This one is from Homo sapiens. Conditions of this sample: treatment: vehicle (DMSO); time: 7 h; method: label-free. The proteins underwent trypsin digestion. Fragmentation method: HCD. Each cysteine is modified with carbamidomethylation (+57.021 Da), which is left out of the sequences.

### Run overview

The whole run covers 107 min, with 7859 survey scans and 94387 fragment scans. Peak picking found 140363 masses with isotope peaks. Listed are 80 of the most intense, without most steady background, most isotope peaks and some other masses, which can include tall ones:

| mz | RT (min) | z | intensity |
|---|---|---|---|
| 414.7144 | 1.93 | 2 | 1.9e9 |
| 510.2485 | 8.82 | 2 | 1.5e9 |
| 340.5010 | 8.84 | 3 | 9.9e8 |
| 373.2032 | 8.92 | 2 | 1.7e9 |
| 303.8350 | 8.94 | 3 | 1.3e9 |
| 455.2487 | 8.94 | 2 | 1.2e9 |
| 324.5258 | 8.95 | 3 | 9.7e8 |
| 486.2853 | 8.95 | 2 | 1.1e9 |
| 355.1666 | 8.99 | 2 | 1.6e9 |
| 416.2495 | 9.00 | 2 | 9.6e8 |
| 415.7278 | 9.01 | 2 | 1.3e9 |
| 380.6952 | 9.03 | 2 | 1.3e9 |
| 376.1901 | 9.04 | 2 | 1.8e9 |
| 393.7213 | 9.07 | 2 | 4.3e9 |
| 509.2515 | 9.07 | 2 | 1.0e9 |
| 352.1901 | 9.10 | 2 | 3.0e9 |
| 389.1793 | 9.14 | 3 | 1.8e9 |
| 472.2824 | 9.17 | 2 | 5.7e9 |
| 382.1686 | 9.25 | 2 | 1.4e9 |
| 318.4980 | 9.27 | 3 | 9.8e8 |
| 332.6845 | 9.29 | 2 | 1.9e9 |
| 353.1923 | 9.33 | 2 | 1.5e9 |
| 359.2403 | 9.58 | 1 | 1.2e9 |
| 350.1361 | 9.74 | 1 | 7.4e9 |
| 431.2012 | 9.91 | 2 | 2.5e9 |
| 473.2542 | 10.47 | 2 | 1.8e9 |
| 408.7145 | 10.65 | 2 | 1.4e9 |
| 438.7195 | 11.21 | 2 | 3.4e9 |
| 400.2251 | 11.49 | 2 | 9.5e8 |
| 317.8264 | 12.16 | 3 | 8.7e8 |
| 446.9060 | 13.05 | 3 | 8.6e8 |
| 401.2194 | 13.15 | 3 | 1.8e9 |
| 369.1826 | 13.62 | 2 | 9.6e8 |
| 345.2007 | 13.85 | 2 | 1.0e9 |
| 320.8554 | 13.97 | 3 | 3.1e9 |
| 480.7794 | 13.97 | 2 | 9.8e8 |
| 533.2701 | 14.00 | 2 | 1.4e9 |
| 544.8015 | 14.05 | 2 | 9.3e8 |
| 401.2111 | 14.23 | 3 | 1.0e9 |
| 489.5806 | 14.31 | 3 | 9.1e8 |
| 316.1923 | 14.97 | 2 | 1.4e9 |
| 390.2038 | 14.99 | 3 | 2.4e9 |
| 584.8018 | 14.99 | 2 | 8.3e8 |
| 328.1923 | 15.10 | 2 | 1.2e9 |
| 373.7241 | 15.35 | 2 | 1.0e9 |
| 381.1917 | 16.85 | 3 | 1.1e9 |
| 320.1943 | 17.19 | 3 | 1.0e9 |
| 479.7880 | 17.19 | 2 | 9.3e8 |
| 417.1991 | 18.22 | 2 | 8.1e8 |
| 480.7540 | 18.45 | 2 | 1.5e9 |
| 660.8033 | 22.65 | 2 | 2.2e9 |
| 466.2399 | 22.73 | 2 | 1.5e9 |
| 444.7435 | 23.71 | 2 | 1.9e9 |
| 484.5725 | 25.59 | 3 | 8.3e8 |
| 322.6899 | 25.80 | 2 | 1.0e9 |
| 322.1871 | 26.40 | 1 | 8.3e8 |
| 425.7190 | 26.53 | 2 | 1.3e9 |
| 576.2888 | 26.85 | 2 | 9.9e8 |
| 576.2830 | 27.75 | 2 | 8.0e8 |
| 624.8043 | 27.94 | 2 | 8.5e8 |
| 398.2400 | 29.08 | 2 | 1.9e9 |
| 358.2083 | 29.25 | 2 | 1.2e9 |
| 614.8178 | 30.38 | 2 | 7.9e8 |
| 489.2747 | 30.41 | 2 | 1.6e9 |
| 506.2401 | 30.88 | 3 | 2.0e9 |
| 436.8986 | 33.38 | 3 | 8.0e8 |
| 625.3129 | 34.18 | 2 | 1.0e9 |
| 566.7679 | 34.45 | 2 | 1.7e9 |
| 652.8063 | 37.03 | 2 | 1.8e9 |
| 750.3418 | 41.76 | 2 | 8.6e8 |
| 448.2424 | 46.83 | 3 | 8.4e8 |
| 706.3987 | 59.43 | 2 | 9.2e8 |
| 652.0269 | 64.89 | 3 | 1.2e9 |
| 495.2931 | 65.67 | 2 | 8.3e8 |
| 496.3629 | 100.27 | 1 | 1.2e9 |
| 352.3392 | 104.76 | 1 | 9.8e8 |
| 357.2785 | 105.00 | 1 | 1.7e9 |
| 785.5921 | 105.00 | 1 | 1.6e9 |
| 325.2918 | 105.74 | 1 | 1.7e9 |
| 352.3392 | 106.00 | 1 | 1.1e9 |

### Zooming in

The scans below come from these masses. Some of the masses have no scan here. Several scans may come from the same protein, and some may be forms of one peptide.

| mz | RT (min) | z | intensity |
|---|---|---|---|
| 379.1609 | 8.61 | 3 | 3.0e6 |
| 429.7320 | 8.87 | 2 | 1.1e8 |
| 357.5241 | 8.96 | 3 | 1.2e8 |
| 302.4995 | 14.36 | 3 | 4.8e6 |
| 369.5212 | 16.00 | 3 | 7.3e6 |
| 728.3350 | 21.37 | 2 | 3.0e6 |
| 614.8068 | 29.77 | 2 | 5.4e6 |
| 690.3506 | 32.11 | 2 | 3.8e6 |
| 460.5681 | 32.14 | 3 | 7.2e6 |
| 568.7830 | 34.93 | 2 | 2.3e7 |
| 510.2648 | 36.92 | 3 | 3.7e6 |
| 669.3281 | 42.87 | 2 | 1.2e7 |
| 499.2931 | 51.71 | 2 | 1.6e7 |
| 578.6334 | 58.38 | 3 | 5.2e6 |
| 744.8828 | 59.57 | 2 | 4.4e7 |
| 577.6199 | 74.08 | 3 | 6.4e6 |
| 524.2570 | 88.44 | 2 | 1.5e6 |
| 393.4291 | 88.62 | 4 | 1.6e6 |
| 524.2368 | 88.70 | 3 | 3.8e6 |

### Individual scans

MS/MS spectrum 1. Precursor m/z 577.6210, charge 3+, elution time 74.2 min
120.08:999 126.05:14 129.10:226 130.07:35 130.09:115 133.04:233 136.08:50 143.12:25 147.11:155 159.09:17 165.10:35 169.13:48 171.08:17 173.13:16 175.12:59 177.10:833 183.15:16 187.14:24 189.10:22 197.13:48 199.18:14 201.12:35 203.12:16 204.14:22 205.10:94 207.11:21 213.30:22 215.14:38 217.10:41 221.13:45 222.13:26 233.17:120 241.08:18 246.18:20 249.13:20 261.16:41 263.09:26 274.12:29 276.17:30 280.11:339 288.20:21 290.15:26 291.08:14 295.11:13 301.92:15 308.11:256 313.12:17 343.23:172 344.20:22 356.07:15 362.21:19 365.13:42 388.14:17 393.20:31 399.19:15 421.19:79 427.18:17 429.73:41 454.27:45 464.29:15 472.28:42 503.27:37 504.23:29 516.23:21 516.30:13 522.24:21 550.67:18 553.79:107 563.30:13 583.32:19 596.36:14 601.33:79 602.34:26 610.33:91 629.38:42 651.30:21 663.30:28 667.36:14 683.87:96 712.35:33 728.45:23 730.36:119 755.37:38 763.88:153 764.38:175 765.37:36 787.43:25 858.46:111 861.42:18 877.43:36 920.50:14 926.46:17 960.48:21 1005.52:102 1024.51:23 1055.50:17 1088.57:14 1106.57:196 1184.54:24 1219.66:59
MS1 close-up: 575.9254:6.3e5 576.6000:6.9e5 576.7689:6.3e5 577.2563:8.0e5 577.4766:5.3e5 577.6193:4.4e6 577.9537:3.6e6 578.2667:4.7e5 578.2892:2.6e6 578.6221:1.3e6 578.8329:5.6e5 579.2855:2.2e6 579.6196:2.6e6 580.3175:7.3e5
Top hit: GFCFITFKEEEPVK, firm
Protein: Heterogeneous nuclear ribonucleoprotein D0 (HNRNPD, Q14103)
Peak assignments: immonium F 120.08 | a2 177.10 | internal FC-CO 280.11 | internal FC 308.11 | immonium C(cam) 133.04 | y1-H2O 129.10 | y9 1106.57 | y12^2 isotope 764.38 | y3 343.23 | y1 147.11 | y12^2 763.88 | internal FI-CO 233.17 | y6 730.36 | y1-NH3 130.09 | y7 858.46 | y9^2 553.79 | y8 1005.52 | y11^2 683.87 | b2 205.10 | y10^2 610.33 | y5 601.33 | internal CFI 421.19 | y10 1219.66 | internal PV 197.13 | internal PV-CO 169.13 | internal TF-CO 221.13 | y4 472.28 | b3 365.13 | internal FI 261.16 | y7^2 429.73 | y12-NH3^2 755.37 | internal IT 215.14 | y8^2 503.27 | y6-H2O 712.35 | internal FK 276.17 | internal IT-CO 187.14 | internal FIT-H2O 344.20 | internal KEEE 516.23 | y2 246.18 | internal TF 249.13 | internal FIT 362.21 | internal EEE 388.14 | y9-H2O 1088.57

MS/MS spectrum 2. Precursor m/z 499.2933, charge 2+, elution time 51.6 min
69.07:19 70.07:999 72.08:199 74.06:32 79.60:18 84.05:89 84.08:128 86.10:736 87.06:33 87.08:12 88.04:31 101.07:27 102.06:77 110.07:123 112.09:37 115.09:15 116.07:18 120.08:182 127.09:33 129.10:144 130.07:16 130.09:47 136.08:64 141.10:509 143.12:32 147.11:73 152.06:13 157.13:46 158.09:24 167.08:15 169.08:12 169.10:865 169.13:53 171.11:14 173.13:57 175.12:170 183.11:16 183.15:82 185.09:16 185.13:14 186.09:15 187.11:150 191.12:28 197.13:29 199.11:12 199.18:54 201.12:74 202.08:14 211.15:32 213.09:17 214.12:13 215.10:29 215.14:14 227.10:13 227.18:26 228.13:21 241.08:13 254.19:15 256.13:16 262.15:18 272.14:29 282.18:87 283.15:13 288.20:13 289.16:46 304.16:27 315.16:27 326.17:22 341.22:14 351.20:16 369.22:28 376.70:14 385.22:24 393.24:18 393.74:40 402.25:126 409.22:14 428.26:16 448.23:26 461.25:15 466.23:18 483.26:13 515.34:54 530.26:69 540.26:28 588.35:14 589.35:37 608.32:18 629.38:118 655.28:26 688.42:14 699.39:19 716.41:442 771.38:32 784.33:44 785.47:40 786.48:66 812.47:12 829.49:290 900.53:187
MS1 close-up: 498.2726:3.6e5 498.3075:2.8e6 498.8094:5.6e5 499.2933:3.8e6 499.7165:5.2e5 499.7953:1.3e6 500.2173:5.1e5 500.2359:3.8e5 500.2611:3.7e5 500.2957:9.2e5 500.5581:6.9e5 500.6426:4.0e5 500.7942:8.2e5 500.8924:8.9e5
Top hit: PAISNILNR, firm
Protein: Zinc finger protein 280C (ZNF280C, Q8ND82) (or a close relative)
Peak assignments: immonium P 70.07 | b2 169.10 | immonium L/I 86.10 | a2 141.10 | y6 716.41 | y7 829.49 | y8 900.53 | y1 175.12 | y3 402.25 | y5 629.38 | b3 282.18 | internal IS 201.12 | internal IS-CO 173.13 | y4 515.34 | internal IL-CO 199.18 | internal AI-CO 157.13 | y2 289.16 | immonium R-NH3 112.09 | immonium N 87.06 | y2-NH3 272.14 | b4 369.22 | internal ISN 315.16 | internal IL 227.18 | y1-NH3 158.09 | y3-NH3 385.22 | internal NI 228.13 | y6-NH3 699.39 | b5-NH3 466.23 | internal IS-H2O 183.11 | b4-H2O 351.20 | a3 254.19 | internal AI 185.13 | internal SN 202.08 | b5 483.26 | y7-NH3 812.47

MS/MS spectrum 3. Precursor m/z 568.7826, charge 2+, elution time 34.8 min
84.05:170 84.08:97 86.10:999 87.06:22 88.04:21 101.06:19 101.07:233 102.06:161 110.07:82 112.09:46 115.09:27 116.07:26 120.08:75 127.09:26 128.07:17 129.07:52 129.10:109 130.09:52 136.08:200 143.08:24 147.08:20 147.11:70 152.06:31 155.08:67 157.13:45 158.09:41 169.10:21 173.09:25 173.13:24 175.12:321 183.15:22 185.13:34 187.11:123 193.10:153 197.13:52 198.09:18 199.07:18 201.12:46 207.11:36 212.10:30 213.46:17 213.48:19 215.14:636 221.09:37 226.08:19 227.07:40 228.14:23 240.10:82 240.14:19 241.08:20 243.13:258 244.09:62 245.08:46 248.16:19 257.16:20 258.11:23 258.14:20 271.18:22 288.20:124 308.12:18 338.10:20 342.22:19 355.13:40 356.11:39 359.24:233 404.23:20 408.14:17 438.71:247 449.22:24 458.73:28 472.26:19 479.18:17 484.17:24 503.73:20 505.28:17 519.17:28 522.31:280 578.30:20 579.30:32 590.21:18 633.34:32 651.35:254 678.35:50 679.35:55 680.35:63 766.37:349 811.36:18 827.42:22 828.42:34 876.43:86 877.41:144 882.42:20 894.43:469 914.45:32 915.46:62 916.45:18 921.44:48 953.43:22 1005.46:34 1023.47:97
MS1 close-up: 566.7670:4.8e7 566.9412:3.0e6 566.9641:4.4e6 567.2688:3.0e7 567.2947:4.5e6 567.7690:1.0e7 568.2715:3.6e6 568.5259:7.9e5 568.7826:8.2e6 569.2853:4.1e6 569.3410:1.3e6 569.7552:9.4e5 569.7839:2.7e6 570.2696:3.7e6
Top hit: LEQDEYALR, firm
Protein: Trifunctional enzyme subunit beta, mitochondrial (HADHB, P55084)
Peak assignments: immonium L/I 86.10 | a2 215.14 | y7 894.43 | y6 766.37 | y1 175.12 | y4 522.31 | b2 243.13 | y5 651.35 | y7-H2O^2 438.71 | immonium Q 101.07 | y3 359.24 | immonium Y 136.08 | immonium E-H2O 84.05 | immonium E 102.06 | y7-NH3 877.41 | y2 288.20 | y8 1023.47 | y7-H2O 876.43 | internal EQ-H2O 240.10 | internal QD 244.09 | internal DE 245.08 | immonium R-NH3 112.09 | internal AL-CO 157.13 | y1-NH3 158.09 | internal DE-H2O 227.07 | y8-H2O 1005.46 | internal AL 185.13 | y5-H2O 633.34 | internal EQ 258.11 | y2-NH3 271.18 | immonium D 88.04 | y8-NH3^2 503.73 | y3-NH3 342.22 | internal DEY 408.14 | y4-NH3 505.28

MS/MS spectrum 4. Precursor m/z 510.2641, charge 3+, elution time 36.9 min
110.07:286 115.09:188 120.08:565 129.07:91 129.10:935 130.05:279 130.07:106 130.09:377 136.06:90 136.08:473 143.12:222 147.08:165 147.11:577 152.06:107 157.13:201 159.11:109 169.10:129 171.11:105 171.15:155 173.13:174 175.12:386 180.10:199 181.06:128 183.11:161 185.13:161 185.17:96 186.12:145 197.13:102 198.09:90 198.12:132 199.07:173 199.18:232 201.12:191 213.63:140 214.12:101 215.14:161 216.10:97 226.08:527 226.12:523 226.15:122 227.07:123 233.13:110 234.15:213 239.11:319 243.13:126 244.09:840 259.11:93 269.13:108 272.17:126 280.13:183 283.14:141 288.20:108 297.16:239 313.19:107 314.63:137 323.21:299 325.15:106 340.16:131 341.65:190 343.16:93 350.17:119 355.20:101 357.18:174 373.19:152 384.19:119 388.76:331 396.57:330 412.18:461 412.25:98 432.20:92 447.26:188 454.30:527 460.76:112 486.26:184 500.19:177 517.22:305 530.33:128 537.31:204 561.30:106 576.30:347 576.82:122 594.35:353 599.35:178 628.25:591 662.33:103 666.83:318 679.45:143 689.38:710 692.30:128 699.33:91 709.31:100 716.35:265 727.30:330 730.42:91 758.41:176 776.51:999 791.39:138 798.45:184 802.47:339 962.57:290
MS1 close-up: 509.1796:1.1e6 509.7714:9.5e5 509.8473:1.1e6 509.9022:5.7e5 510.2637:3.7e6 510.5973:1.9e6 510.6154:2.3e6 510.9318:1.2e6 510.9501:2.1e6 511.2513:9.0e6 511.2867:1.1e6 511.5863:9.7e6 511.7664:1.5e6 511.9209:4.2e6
Top hit: THTCQVIIENVSK, firm
Protein: Zinc finger protein 280C (ZNF280C, Q8ND82)
Peak assignments: y1-H2O 129.10 | y6 689.38 | b5 628.25 | y1 147.11 | y1-NH3 130.09 | y5 576.30 | y7 802.47 | b2 239.11 | immonium H 110.07 | y2 234.15 | y4 447.26 | b4 500.19 | b5^2 314.63 | b3 340.16 | b6-H2O 709.31
Probable second peptide in the scan: ENVPQGEPPKPPLK (3+, m/z 510.62): b2 244.09 | b3 343.16 | y4 454.30 | y6 679.45 | y7 776.51 | y9 962.57

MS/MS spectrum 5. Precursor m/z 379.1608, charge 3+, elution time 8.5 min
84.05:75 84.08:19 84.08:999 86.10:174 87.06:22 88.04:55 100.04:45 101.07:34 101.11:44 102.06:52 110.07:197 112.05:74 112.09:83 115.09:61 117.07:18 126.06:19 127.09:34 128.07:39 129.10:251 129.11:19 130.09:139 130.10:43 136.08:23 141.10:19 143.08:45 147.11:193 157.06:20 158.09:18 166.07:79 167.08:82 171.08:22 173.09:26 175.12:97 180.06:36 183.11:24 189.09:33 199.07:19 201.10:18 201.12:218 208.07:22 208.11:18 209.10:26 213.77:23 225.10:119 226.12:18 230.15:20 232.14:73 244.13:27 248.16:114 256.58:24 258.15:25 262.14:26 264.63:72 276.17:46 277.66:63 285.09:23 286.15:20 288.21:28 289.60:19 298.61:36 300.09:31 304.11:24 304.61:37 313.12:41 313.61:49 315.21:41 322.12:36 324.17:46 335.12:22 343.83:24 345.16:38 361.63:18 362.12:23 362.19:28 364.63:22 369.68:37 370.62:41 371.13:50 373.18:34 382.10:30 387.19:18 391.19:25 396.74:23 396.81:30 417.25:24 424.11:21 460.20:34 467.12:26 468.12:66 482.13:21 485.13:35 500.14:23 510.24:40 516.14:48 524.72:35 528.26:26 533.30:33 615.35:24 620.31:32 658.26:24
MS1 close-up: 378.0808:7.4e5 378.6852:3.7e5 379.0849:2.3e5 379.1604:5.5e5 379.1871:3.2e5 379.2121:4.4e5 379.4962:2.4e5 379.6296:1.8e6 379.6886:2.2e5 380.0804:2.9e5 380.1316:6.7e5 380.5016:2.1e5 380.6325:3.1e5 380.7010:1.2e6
Top hit: SERPCDEDK, good
Protein: Zinc finger protein 280C (ZNF280C, Q8ND82)
Peak assignments: immonium K-NH3 84.08 | y1-H2O 129.10 | y1 147.11 | y1-NH3 130.09 | immonium R-NH3 112.09 | immonium E-H2O 84.05 | immonium D 88.04 | immonium E 102.06 | immonium K 101.11 | y8^2 524.72 | y7^2 460.20 | a2 189.09 | y2-H2O 244.13 | y2 262.14 | b6-NH3^2 364.63 | b2-H2O 199.07 | immonium R 129.11

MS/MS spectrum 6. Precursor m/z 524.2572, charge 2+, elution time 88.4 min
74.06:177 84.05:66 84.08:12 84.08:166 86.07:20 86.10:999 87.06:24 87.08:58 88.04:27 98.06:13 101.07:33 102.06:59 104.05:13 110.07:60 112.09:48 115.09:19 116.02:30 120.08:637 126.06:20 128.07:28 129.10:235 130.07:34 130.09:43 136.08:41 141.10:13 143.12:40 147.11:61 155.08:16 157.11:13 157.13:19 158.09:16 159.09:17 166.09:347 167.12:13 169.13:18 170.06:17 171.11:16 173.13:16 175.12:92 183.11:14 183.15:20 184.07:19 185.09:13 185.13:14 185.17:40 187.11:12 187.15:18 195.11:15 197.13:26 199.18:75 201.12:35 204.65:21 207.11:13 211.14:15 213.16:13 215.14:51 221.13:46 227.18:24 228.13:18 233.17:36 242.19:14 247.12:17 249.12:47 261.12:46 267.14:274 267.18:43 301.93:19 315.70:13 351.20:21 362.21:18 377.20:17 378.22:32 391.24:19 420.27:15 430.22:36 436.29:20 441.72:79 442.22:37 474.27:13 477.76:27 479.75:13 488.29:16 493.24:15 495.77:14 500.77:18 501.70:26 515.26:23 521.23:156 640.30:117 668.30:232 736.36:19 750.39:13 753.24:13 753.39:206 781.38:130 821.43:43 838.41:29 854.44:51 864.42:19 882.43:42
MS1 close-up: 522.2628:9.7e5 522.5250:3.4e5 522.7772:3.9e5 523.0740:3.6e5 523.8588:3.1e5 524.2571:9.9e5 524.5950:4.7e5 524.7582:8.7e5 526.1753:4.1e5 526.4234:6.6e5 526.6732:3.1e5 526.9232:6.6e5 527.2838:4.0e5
Top hit: RGFCFITF, good
Protein: Heterogeneous nuclear ribonucleoprotein D0 (HNRNPD, Q14103)
Peak assignments: immonium L/I 86.10 | immonium F 120.08 | y1 166.09 | y2 267.14 | b5 668.30 | a6 753.39 | immonium T 74.06 | b4 521.23 | b6 781.38 | a5 640.30 | b7^2 441.72 | internal IT 215.14 | a7 854.44 | immonium R-NH3 112.09 | y2-H2O 249.12 | b4^2 261.12 | b7 882.43 | internal IT-H2O 197.13 | p-H2O^2 515.26 | b7-H2O 864.42 | internal IT-CO 187.15 | y3-H2O 362.21

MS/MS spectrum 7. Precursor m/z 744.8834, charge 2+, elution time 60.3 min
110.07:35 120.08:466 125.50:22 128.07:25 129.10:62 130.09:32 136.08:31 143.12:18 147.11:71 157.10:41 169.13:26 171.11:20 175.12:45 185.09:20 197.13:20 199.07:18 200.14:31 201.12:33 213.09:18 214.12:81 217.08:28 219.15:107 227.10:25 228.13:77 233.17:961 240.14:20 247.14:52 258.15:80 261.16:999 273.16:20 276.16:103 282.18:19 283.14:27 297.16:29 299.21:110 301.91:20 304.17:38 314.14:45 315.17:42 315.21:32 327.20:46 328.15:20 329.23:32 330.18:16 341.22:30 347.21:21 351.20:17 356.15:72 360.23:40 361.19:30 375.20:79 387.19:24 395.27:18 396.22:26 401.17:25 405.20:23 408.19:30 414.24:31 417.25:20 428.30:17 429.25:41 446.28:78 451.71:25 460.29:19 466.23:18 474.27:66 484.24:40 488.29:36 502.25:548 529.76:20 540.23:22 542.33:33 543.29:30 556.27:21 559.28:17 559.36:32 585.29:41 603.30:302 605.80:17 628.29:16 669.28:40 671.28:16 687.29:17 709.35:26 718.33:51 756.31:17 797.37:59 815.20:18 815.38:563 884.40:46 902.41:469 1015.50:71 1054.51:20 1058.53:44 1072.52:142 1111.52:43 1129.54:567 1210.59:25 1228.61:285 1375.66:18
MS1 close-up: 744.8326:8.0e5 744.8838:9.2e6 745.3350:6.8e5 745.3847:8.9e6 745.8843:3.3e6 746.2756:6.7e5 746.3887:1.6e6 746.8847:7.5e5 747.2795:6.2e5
Top hit: IFVGGLSPDTPEEK, firm
Protein: Heterogeneous nuclear ribonucleoprotein D0 (HNRNPD, Q14103)
Peak assignments: b2 261.16 | a2 233.17 | y11 1129.54 | y7 815.38 | y4 502.25 | y8 902.41 | immonium F 120.08 | y5 603.30 | y12 1228.61 | y10 1072.52 | internal FV-CO 219.15 | y2 276.16 | internal VGG 214.12 | y2-H2O 258.15 | a5 446.28 | internal GGL 228.13 | internal PEE 356.15 | y1 147.11 | y9 1015.50 | b5 474.27 | y1-H2O 129.10 | y7-H2O 797.37 | internal FV 247.14 | y6 718.33 | internal VGGL 327.20 | y8-H2O 884.40 | internal PDT 314.14 | y11-H2O 1111.52 | internal GGLS 315.17 | y5-H2O 585.29 | internal VG 157.10 | b3 360.23 | internal PDTPEE 669.28 | y4-H2O 484.24 | internal FVG 304.17 | internal LS 201.12 | y1-NH3 130.09 | internal FVGG 361.19 | y7^2 408.19 | internal DT 217.08 | internal SPDT 401.17 | internal PE 227.10 | y8^2 451.71 | y3-H2O 387.19 | y3 405.20 | internal PDTPE 540.23 | y11-H2O^2 556.27 | internal GL 171.11 | internal SP 185.09 | b4 417.25 | y10-H2O 1054.51 | internal TPE 328.15 | internal PD 213.09 | internal GL-CO 143.12 | internal DT-H2O 199.07 | y12-H2O^2 605.80

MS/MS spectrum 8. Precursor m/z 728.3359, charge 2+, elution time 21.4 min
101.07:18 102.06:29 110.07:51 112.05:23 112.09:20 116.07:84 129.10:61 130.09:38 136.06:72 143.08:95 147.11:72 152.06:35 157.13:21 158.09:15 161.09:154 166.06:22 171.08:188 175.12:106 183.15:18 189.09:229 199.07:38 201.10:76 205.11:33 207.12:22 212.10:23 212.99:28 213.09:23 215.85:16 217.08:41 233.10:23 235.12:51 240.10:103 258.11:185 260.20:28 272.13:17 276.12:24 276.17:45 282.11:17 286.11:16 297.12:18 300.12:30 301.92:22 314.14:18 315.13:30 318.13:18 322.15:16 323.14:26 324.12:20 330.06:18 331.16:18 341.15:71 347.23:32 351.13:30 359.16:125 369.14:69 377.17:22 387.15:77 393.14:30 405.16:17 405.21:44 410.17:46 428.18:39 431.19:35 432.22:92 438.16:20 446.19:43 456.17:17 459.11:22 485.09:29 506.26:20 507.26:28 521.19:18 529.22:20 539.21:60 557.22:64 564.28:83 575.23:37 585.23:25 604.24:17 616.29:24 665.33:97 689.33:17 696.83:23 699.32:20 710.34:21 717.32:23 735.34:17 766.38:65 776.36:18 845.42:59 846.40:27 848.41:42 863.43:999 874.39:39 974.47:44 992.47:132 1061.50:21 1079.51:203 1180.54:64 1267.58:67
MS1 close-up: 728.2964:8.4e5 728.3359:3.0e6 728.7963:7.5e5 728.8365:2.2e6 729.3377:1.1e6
Top hit: STSTSEPTTGCSLK, firm
Protein: Zinc finger protein 280C (ZNF280C, Q8ND82)
Peak assignments: y8 863.43 | b2 189.09 | y10 1079.51 | b2-H2O 171.08 | b3-H2O 258.11 | a2 161.09 | y9 992.47 | b4-H2O 359.16 | y6 665.33 | y8^2 432.22 | y5 564.28 | y1 147.11 | y12 1267.58 | y7 766.38 | y11 1180.54 | y1-H2O 129.10 | y8-H2O 845.42 | y9-H2O 974.47 | b5-H2O 446.19 | internal SE 217.08 | internal SE-H2O 199.07 | y1-NH3 130.09 | b6-H2O 575.23 | y3 347.23 | internal TSE-H2O 300.12 | immonium E 102.06 | y2 260.20 | y4 507.26 | y8-NH3 846.40 | b3 276.12 | b4 377.17 | y10-H2O 1061.50 | internal TSE 318.13 | internal SEP 314.14 | internal PTTGCS 604.24 | internal STSE 405.16

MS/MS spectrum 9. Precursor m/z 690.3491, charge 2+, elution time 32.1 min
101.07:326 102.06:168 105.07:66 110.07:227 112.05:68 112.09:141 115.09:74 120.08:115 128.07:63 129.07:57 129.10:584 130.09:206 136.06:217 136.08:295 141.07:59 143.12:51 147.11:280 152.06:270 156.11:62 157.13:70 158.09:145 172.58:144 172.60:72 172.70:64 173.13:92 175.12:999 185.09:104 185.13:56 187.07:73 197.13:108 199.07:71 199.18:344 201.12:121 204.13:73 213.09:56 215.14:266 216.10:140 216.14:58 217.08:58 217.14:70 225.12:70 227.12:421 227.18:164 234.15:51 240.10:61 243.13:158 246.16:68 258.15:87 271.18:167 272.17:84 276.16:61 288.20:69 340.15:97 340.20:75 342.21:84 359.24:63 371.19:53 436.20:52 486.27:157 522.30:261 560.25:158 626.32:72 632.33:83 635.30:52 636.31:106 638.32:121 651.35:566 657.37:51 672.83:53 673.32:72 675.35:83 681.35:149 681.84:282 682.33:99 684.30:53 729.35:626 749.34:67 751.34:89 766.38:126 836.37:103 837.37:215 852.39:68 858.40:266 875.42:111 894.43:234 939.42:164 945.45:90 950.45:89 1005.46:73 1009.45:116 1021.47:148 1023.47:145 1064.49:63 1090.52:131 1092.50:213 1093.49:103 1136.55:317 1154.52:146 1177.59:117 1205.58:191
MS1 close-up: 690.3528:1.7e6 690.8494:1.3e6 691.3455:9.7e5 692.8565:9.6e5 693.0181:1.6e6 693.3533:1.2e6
Against scan 3, the neutral mass is about 243.13 Da heavier. Shared peaks include scan 3's y1, y2, y3, y4, y5, y6, y7 and y8. Moved by the same mass: that scan's b2 to 486.27 (b4 here).
Top hit: SRLEQDEYALR, firm
Protein: Trifunctional enzyme subunit beta, mitochondrial (HADHB, P55084)
Peak assignments: y1 175.12 | b6 729.35 | y5 651.35 | b2-NH3 227.12 | immonium Q 101.07 | y9 1136.55 | immonium Y 136.08 | p-NH3^2 681.84 | b7 858.40 | internal LE-CO 215.14 | y4 522.30 | y7 894.43 | b9 1092.50 | b10 1205.58 | immonium E 102.06 | y2-NH3 271.18 | internal LE 243.13 | b4 486.27 | p-H2O^2 681.35 | b8 1021.47 | y1-NH3 158.09 | y8 1023.47 | immonium R-NH3 112.09 | y6 766.38 | y10-NH3^2 638.32 | a10 1177.59 | y3-NH3 342.21 | b3-NH3 340.20 | y8-H2O 1005.46 | internal LE-H2O 225.12 | internal AL-CO 157.13 | y2 288.20 | y3 359.24 | internal LE-CO isotope 216.14 | internal AL 185.13 | internal LEQ 371.19

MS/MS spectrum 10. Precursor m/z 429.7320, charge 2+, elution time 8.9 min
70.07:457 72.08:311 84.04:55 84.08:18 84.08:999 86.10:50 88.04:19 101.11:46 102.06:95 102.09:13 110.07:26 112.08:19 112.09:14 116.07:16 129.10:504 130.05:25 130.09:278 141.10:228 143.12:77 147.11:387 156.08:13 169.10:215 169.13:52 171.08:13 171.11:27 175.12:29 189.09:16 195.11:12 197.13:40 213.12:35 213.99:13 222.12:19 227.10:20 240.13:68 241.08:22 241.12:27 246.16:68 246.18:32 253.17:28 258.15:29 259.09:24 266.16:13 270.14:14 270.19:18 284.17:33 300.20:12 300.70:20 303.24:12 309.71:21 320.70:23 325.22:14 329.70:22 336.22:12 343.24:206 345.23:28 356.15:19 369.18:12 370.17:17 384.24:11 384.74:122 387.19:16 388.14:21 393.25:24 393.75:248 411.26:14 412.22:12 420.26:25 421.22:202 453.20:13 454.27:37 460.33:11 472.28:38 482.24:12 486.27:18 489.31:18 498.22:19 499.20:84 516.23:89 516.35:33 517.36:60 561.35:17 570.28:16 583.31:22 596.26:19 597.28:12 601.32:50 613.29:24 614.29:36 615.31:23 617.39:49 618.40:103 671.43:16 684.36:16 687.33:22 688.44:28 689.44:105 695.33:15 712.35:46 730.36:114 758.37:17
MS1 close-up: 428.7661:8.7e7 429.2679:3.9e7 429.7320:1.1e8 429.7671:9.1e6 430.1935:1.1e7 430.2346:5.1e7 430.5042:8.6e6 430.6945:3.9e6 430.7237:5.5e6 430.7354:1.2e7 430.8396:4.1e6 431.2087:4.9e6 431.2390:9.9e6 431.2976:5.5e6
Compared with scan 1, this peptide measures about 872.39 Da lighter. The peaks in common include that scan's y1, y2, y3, y4, y5 and y6.
Top hit: KEEEPVK, firm
Protein: Heterogeneous nuclear ribonucleoprotein D0 (HNRNPD, Q14103) (or a close relative)
Peak assignments: immonium K-NH3 84.08 | y1-H2O 129.10 | immonium P 70.07 | y1 147.11 | immonium V 72.08 | y1-NH3 130.09 | y3 343.24 | p-NH3^2 421.22 | y6 730.36 | immonium E 102.06 | b4 516.23 | b4-NH3 499.20 | b2-H2O 240.13 | immonium E-H2O 84.04 | y5 601.32 | b6 712.35 | a1 101.11 | y4 472.28 | y4-H2O 454.27 | y2 246.18 | b2 258.15 | b2-NH3 241.12 | b5 613.29 | y5-H2O 583.31 | internal EEE 388.14 | b4-H2O 498.22 | b5-NH3 596.26 | internal EEP 356.15 | b3-NH3 370.17 | a6 684.36 | b3 387.19 | b6-NH3 695.33 | y3-H2O 325.22 | b3-H2O 369.18

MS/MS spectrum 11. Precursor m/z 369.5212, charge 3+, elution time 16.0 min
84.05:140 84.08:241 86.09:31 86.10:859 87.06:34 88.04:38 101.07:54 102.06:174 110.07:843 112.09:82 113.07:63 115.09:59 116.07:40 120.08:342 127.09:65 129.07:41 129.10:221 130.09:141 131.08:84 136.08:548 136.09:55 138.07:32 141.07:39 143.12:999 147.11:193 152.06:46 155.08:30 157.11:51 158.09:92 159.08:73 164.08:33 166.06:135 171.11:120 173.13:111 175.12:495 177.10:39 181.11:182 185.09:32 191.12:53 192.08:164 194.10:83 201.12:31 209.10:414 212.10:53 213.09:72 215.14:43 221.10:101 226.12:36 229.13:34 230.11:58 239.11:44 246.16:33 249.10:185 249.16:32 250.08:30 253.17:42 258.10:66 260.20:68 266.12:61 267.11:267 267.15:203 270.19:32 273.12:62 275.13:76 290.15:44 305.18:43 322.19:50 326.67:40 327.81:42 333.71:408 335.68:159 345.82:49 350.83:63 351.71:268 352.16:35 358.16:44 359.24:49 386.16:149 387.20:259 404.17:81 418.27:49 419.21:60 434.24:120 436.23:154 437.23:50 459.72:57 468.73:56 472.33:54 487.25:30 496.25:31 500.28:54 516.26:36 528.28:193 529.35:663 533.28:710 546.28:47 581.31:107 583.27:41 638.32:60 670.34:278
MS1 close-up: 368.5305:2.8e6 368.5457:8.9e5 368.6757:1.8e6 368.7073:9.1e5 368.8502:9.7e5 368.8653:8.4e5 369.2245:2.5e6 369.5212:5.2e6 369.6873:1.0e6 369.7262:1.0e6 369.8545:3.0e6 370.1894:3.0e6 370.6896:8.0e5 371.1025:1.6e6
Top hit: GIEHHPNFR, firm
Protein: Bifunctional UDP-N-acetylglucosamine 2-epimerase/N-acetylmannosamine kinase (GNE, Q9Y223)
Peak assignments: a2 143.12 | immonium L/I 86.10 | immonium H 110.07 | y4 533.28 | y1 175.12 | immonium F 120.08 | y5 670.34 | y4^2 267.15 | immonium E 102.06 | y5^2 335.68 | y3 436.23 | internal EHH-H2O 386.16 | immonium E-H2O 84.05 | b2 171.11 | y1-NH3 158.09 | immonium R-NH3 112.09 | internal EHH 404.17 | b4-H2O 419.21 | y7-H2O^2 459.72 | y7^2 468.73 | y1-H2O 157.11 | y2 322.19 | y4-NH3 516.26 | immonium N 87.06

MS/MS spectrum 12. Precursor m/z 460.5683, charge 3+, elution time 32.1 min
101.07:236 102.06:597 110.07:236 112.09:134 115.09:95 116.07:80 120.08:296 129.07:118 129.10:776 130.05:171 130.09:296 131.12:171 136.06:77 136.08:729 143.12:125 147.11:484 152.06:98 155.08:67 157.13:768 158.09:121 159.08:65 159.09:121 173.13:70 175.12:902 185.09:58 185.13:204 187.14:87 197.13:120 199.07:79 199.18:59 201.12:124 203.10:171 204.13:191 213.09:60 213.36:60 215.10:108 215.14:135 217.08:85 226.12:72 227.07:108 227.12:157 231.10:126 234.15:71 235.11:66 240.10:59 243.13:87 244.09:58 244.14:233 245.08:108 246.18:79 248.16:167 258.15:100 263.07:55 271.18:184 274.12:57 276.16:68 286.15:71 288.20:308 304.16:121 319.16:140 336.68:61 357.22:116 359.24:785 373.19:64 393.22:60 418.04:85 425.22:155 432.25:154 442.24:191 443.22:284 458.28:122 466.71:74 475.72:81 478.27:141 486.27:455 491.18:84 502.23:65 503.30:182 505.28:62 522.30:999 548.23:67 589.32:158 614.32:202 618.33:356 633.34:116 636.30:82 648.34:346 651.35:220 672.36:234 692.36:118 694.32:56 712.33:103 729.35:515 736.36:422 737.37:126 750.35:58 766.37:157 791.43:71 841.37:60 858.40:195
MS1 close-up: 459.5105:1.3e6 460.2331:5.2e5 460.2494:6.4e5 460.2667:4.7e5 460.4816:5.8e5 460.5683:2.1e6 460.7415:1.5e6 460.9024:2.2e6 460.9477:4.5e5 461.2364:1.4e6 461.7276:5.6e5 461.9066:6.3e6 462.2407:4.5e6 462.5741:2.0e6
The same neutral mass as scan 9, in a different charge state and at about the same time. Recurring here: scan 9's b6, b7, y1, y2, y3, y4, y5 and y6.
Top hit: SRLEQDEYALR, firm
Protein: Trifunctional enzyme subunit beta, mitochondrial (HADHB, P55084)
Peak assignments: y4 522.30 | y1 175.12 | y3 359.24 | immonium Y 136.08 | immonium E 102.06 | b6 729.35 | b4 486.27 | y2 288.20 | immonium Q 101.07 | b2 244.14 | y5 651.35 | b5 614.32 | b7 858.40 | y2-NH3 271.18 | b2-NH3 227.12 | y6 766.37 | immonium R-NH3 112.09 | a4 458.28 | y1-NH3 158.09 | y5-H2O 633.34 | b3 357.22 | b6-NH3 712.33 | b8-H2O^2 502.23 | y4-NH3 505.28 | b7-NH3 841.37

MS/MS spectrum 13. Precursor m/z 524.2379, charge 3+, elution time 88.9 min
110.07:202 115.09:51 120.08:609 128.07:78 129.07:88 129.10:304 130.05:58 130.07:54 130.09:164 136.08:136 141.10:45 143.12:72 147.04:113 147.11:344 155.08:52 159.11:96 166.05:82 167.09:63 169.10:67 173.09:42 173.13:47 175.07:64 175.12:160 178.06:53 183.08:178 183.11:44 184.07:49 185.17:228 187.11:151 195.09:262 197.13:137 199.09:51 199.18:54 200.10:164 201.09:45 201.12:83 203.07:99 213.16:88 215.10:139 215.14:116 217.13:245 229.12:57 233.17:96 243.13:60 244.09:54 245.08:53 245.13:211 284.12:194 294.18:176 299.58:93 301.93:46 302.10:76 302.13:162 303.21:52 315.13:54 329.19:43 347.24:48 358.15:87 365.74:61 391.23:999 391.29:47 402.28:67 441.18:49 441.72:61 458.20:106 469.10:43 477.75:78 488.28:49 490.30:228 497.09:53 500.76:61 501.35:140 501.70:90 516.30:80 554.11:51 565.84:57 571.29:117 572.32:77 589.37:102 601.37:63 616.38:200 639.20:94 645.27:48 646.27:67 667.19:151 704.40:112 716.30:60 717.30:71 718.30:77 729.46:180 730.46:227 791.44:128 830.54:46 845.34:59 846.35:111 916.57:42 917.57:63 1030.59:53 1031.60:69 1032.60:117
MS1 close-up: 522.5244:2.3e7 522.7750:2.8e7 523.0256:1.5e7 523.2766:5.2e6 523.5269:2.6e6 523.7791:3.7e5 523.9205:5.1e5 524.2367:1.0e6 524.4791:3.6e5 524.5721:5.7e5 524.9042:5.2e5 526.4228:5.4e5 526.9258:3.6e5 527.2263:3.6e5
Top hit: AQDEGLLSDVVPFK with an iron(III) ion in place of three protons (+52.911 Da); the site is not settled, good
Protein: Trifunctional enzyme subunit beta, mitochondrial (HADHB, P55084)
Peak assignments: y3 391.23 | immonium F 120.08 | y1 147.11 | y1-H2O 129.10 | y4 490.30 | internal SDV-H2O 284.12 | b2-NH3 183.08 | y2 294.18 | y1-NH3 130.09 | b2 200.10 | internal SDV 302.13 | b6 667.19 | y7 791.44 | y6 704.40 | y5 589.37 | a6 639.20 | b3 315.13 | b4 497.09 | b5 554.11

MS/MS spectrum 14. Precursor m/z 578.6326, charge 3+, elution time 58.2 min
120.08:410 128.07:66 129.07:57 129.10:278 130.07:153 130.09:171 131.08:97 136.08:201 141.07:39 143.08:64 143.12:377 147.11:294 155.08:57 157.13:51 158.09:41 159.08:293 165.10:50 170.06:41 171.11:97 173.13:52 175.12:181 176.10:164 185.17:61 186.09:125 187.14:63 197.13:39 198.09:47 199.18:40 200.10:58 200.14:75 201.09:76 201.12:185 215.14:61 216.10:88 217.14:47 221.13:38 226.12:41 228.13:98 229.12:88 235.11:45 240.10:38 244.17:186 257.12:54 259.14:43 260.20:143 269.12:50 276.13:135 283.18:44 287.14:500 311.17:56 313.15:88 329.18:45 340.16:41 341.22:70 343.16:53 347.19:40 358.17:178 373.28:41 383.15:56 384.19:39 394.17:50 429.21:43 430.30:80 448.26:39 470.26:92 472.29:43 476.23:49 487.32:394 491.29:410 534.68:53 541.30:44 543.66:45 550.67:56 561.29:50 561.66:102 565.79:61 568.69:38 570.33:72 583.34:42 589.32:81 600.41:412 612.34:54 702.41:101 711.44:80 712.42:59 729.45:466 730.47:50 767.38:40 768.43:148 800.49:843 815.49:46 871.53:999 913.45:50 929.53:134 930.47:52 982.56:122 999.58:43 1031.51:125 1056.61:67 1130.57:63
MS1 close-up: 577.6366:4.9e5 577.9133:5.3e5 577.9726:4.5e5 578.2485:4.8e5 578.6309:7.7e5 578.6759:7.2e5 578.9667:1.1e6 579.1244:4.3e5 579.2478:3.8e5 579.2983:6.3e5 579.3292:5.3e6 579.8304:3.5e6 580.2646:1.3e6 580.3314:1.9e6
Top hit: unknown
Several fragments fit a peptide of similar m/z: VENLLLEAEK (2+, m/z 579.33): y1 147.11 | b2 229.12 | b3 343.16 | y3 347.19 | y4 476.23 | y5 589.32 | y7 815.49 | y8 929.53

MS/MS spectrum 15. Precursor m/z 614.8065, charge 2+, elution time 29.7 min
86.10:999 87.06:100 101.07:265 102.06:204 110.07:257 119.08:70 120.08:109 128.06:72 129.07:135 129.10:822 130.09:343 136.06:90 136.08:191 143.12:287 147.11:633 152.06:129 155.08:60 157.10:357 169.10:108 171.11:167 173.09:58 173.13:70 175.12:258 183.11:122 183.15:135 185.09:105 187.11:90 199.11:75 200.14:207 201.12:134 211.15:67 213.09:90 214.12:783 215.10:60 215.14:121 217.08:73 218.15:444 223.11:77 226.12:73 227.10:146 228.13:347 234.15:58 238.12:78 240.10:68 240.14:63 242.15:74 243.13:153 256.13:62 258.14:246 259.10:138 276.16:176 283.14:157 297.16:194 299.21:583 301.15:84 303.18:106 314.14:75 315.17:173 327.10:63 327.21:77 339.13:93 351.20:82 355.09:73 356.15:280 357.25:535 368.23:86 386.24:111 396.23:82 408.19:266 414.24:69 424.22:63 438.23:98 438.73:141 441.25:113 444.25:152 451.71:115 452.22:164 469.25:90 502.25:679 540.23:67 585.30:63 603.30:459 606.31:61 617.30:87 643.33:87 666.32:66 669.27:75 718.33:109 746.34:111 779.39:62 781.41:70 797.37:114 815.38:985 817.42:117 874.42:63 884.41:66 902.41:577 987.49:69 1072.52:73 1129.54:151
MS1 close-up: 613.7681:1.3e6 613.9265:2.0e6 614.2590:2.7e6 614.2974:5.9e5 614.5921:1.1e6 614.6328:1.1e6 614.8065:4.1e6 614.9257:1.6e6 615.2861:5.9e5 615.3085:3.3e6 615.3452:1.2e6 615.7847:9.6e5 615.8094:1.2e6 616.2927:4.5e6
Compared with scan 7, this peptide measures about 260.15 Da lighter. Shared peaks include scan 7's y5, y6, y7, y7^2, y8, y8^2, y10 and y11. Shifted by that mass: scan 7's b4 to 157.10 (b2 here), b5 to 214.12 (b3 here).
Top hit: VGGLSPDTPEEK, firm
Protein: Heterogeneous nuclear ribonucleoprotein D0 (HNRNPD, Q14103)
Peak assignments: immonium L/I 86.10 | y7 815.38 | a2 129.10 | b3 214.12 | y4 502.25 | y1 147.11 | a4 299.21 | y8 902.41 | y5 603.30 | b2 157.10 | internal GGL 228.13 | y1-NH3 130.09 | internal GL-CO 143.12 | y7^2 408.19 | y2-H2O 258.14 | immonium E 102.06 | y2 276.16 | internal GGLS 315.17 | internal GL 171.11 | y11 1129.54 | internal PE 227.10 | internal LS 201.12 | internal LS-H2O 183.11 | y8^2 451.71 | y7-H2O 797.37 | a5 386.24 | y6 718.33 | internal SP 185.09 | internal PD 213.09 | b5-H2O 396.23 | b4 327.21 | internal TP 199.11 | internal PDT 314.14 | y10 1072.52 | internal DT 217.08 | internal LS-CO 173.13 | b5 414.24 | internal PDTPE 540.23 | y8-H2O 884.41

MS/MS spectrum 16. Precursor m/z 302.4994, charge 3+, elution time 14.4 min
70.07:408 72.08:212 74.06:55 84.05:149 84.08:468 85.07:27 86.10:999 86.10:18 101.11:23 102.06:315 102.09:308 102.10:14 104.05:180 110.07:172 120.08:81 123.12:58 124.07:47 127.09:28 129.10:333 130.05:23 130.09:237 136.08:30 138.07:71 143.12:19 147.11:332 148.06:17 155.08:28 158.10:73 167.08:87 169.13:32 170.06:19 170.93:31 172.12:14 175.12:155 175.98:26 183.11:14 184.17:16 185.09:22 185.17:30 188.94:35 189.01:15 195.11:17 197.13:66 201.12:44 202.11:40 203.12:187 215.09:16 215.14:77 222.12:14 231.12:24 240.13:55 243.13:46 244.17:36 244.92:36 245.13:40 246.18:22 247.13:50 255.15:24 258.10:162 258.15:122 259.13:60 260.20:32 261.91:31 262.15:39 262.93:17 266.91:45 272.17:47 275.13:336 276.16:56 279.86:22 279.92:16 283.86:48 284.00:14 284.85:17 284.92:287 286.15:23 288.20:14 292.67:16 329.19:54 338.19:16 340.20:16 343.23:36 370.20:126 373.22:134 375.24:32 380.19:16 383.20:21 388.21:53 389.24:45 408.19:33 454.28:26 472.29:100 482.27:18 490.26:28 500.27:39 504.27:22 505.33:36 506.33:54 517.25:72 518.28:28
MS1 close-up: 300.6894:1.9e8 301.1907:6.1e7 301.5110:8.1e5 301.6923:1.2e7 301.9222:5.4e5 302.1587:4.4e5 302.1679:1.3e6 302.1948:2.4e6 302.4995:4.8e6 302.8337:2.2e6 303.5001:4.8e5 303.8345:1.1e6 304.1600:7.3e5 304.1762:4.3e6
Top hit: HHLELEK, good
Protein: Zinc finger protein 280C (ZNF280C, Q8ND82) (or a close relative)
Peak assignments: immonium L/I 86.10 | immonium K-NH3 84.08 | b2 275.13 | y1-H2O 129.10 | y1 147.11 | immonium E 102.06 | y1-NH3 130.09 | immonium H 110.07 | immonium E-H2O 84.05 | b3-H2O 370.20 | y2-H2O 258.15 | b4 517.25 | b2^2 138.07 | b4^2 259.13 | y2 276.16 | y1^2 74.06 | b3 388.21 | a2 247.13 | y3 389.24 | y4-H2O 500.27 | immonium K 101.11 | b6^2 380.19

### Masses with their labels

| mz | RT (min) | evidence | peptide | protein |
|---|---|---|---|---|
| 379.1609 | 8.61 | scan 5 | SERPCDEDK | ZNF280C |
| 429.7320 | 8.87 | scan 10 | KEEEPVK | HNRNPD (or a close relative) |
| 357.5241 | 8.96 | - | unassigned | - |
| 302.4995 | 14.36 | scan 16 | HHLELEK | ZNF280C (or a close relative) |
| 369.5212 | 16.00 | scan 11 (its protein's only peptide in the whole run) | GIEHHPNFR | GNE (rests on one peptide) |
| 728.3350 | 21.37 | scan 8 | STSTSEPTTGCSLK | ZNF280C |
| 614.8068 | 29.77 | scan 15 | VGGLSPDTPEEK | HNRNPD |
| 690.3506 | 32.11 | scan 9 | SRLEQDEYALR | HADHB |
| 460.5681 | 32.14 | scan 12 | SRLEQDEYALR | HADHB |
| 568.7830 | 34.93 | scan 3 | LEQDEYALR | HADHB |
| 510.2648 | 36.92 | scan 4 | THTCQVIIENVSK | ZNF280C |
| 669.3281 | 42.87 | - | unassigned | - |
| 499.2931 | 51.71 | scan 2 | PAISNILNR | ZNF280C (or a close relative) |
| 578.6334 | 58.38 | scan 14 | unassigned | - |
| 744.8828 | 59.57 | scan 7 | IFVGGLSPDTPEEK | HNRNPD |
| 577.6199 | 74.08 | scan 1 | GFCFITFKEEEPVK | HNRNPD |
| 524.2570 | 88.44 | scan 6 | RGFCFITF | HNRNPD |
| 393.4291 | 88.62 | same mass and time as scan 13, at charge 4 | AQDEGLLSDVVPFK with an iron(III) ion in place of three protons (+52.911 Da); the site is not settled | HADHB |
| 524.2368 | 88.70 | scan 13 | AQDEGLLSDVVPFK with an iron(III) ion in place of three protons (+52.911 Da) (unlocalised) | HADHB |

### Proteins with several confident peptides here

- Scans 1, 6, 7, 10 and 15: 5 peptides of Heterogeneous nuclear ribonucleoprotein D0 (HNRNPD, Q14103). These scans cover residues 184-197 and 223-237 of its 355 residues. 1 of the peptides could also come from a close relative.
- Scans 2, 4, 5, 8 and 16: 5 peptides of Zinc finger protein 280C (ZNF280C, Q8ND82). These scans cover residues 56-64, 274-282, 337-343 and 711-737 of its 737 residues. 2 of the peptides could also come from a close relative.
- Scans 3, 9, 12 and 13: 3 peptides of Trifunctional enzyme subunit beta, mitochondrial (HADHB, P55084). These scans cover residues 237-247 and 255-268 of its 474 residues.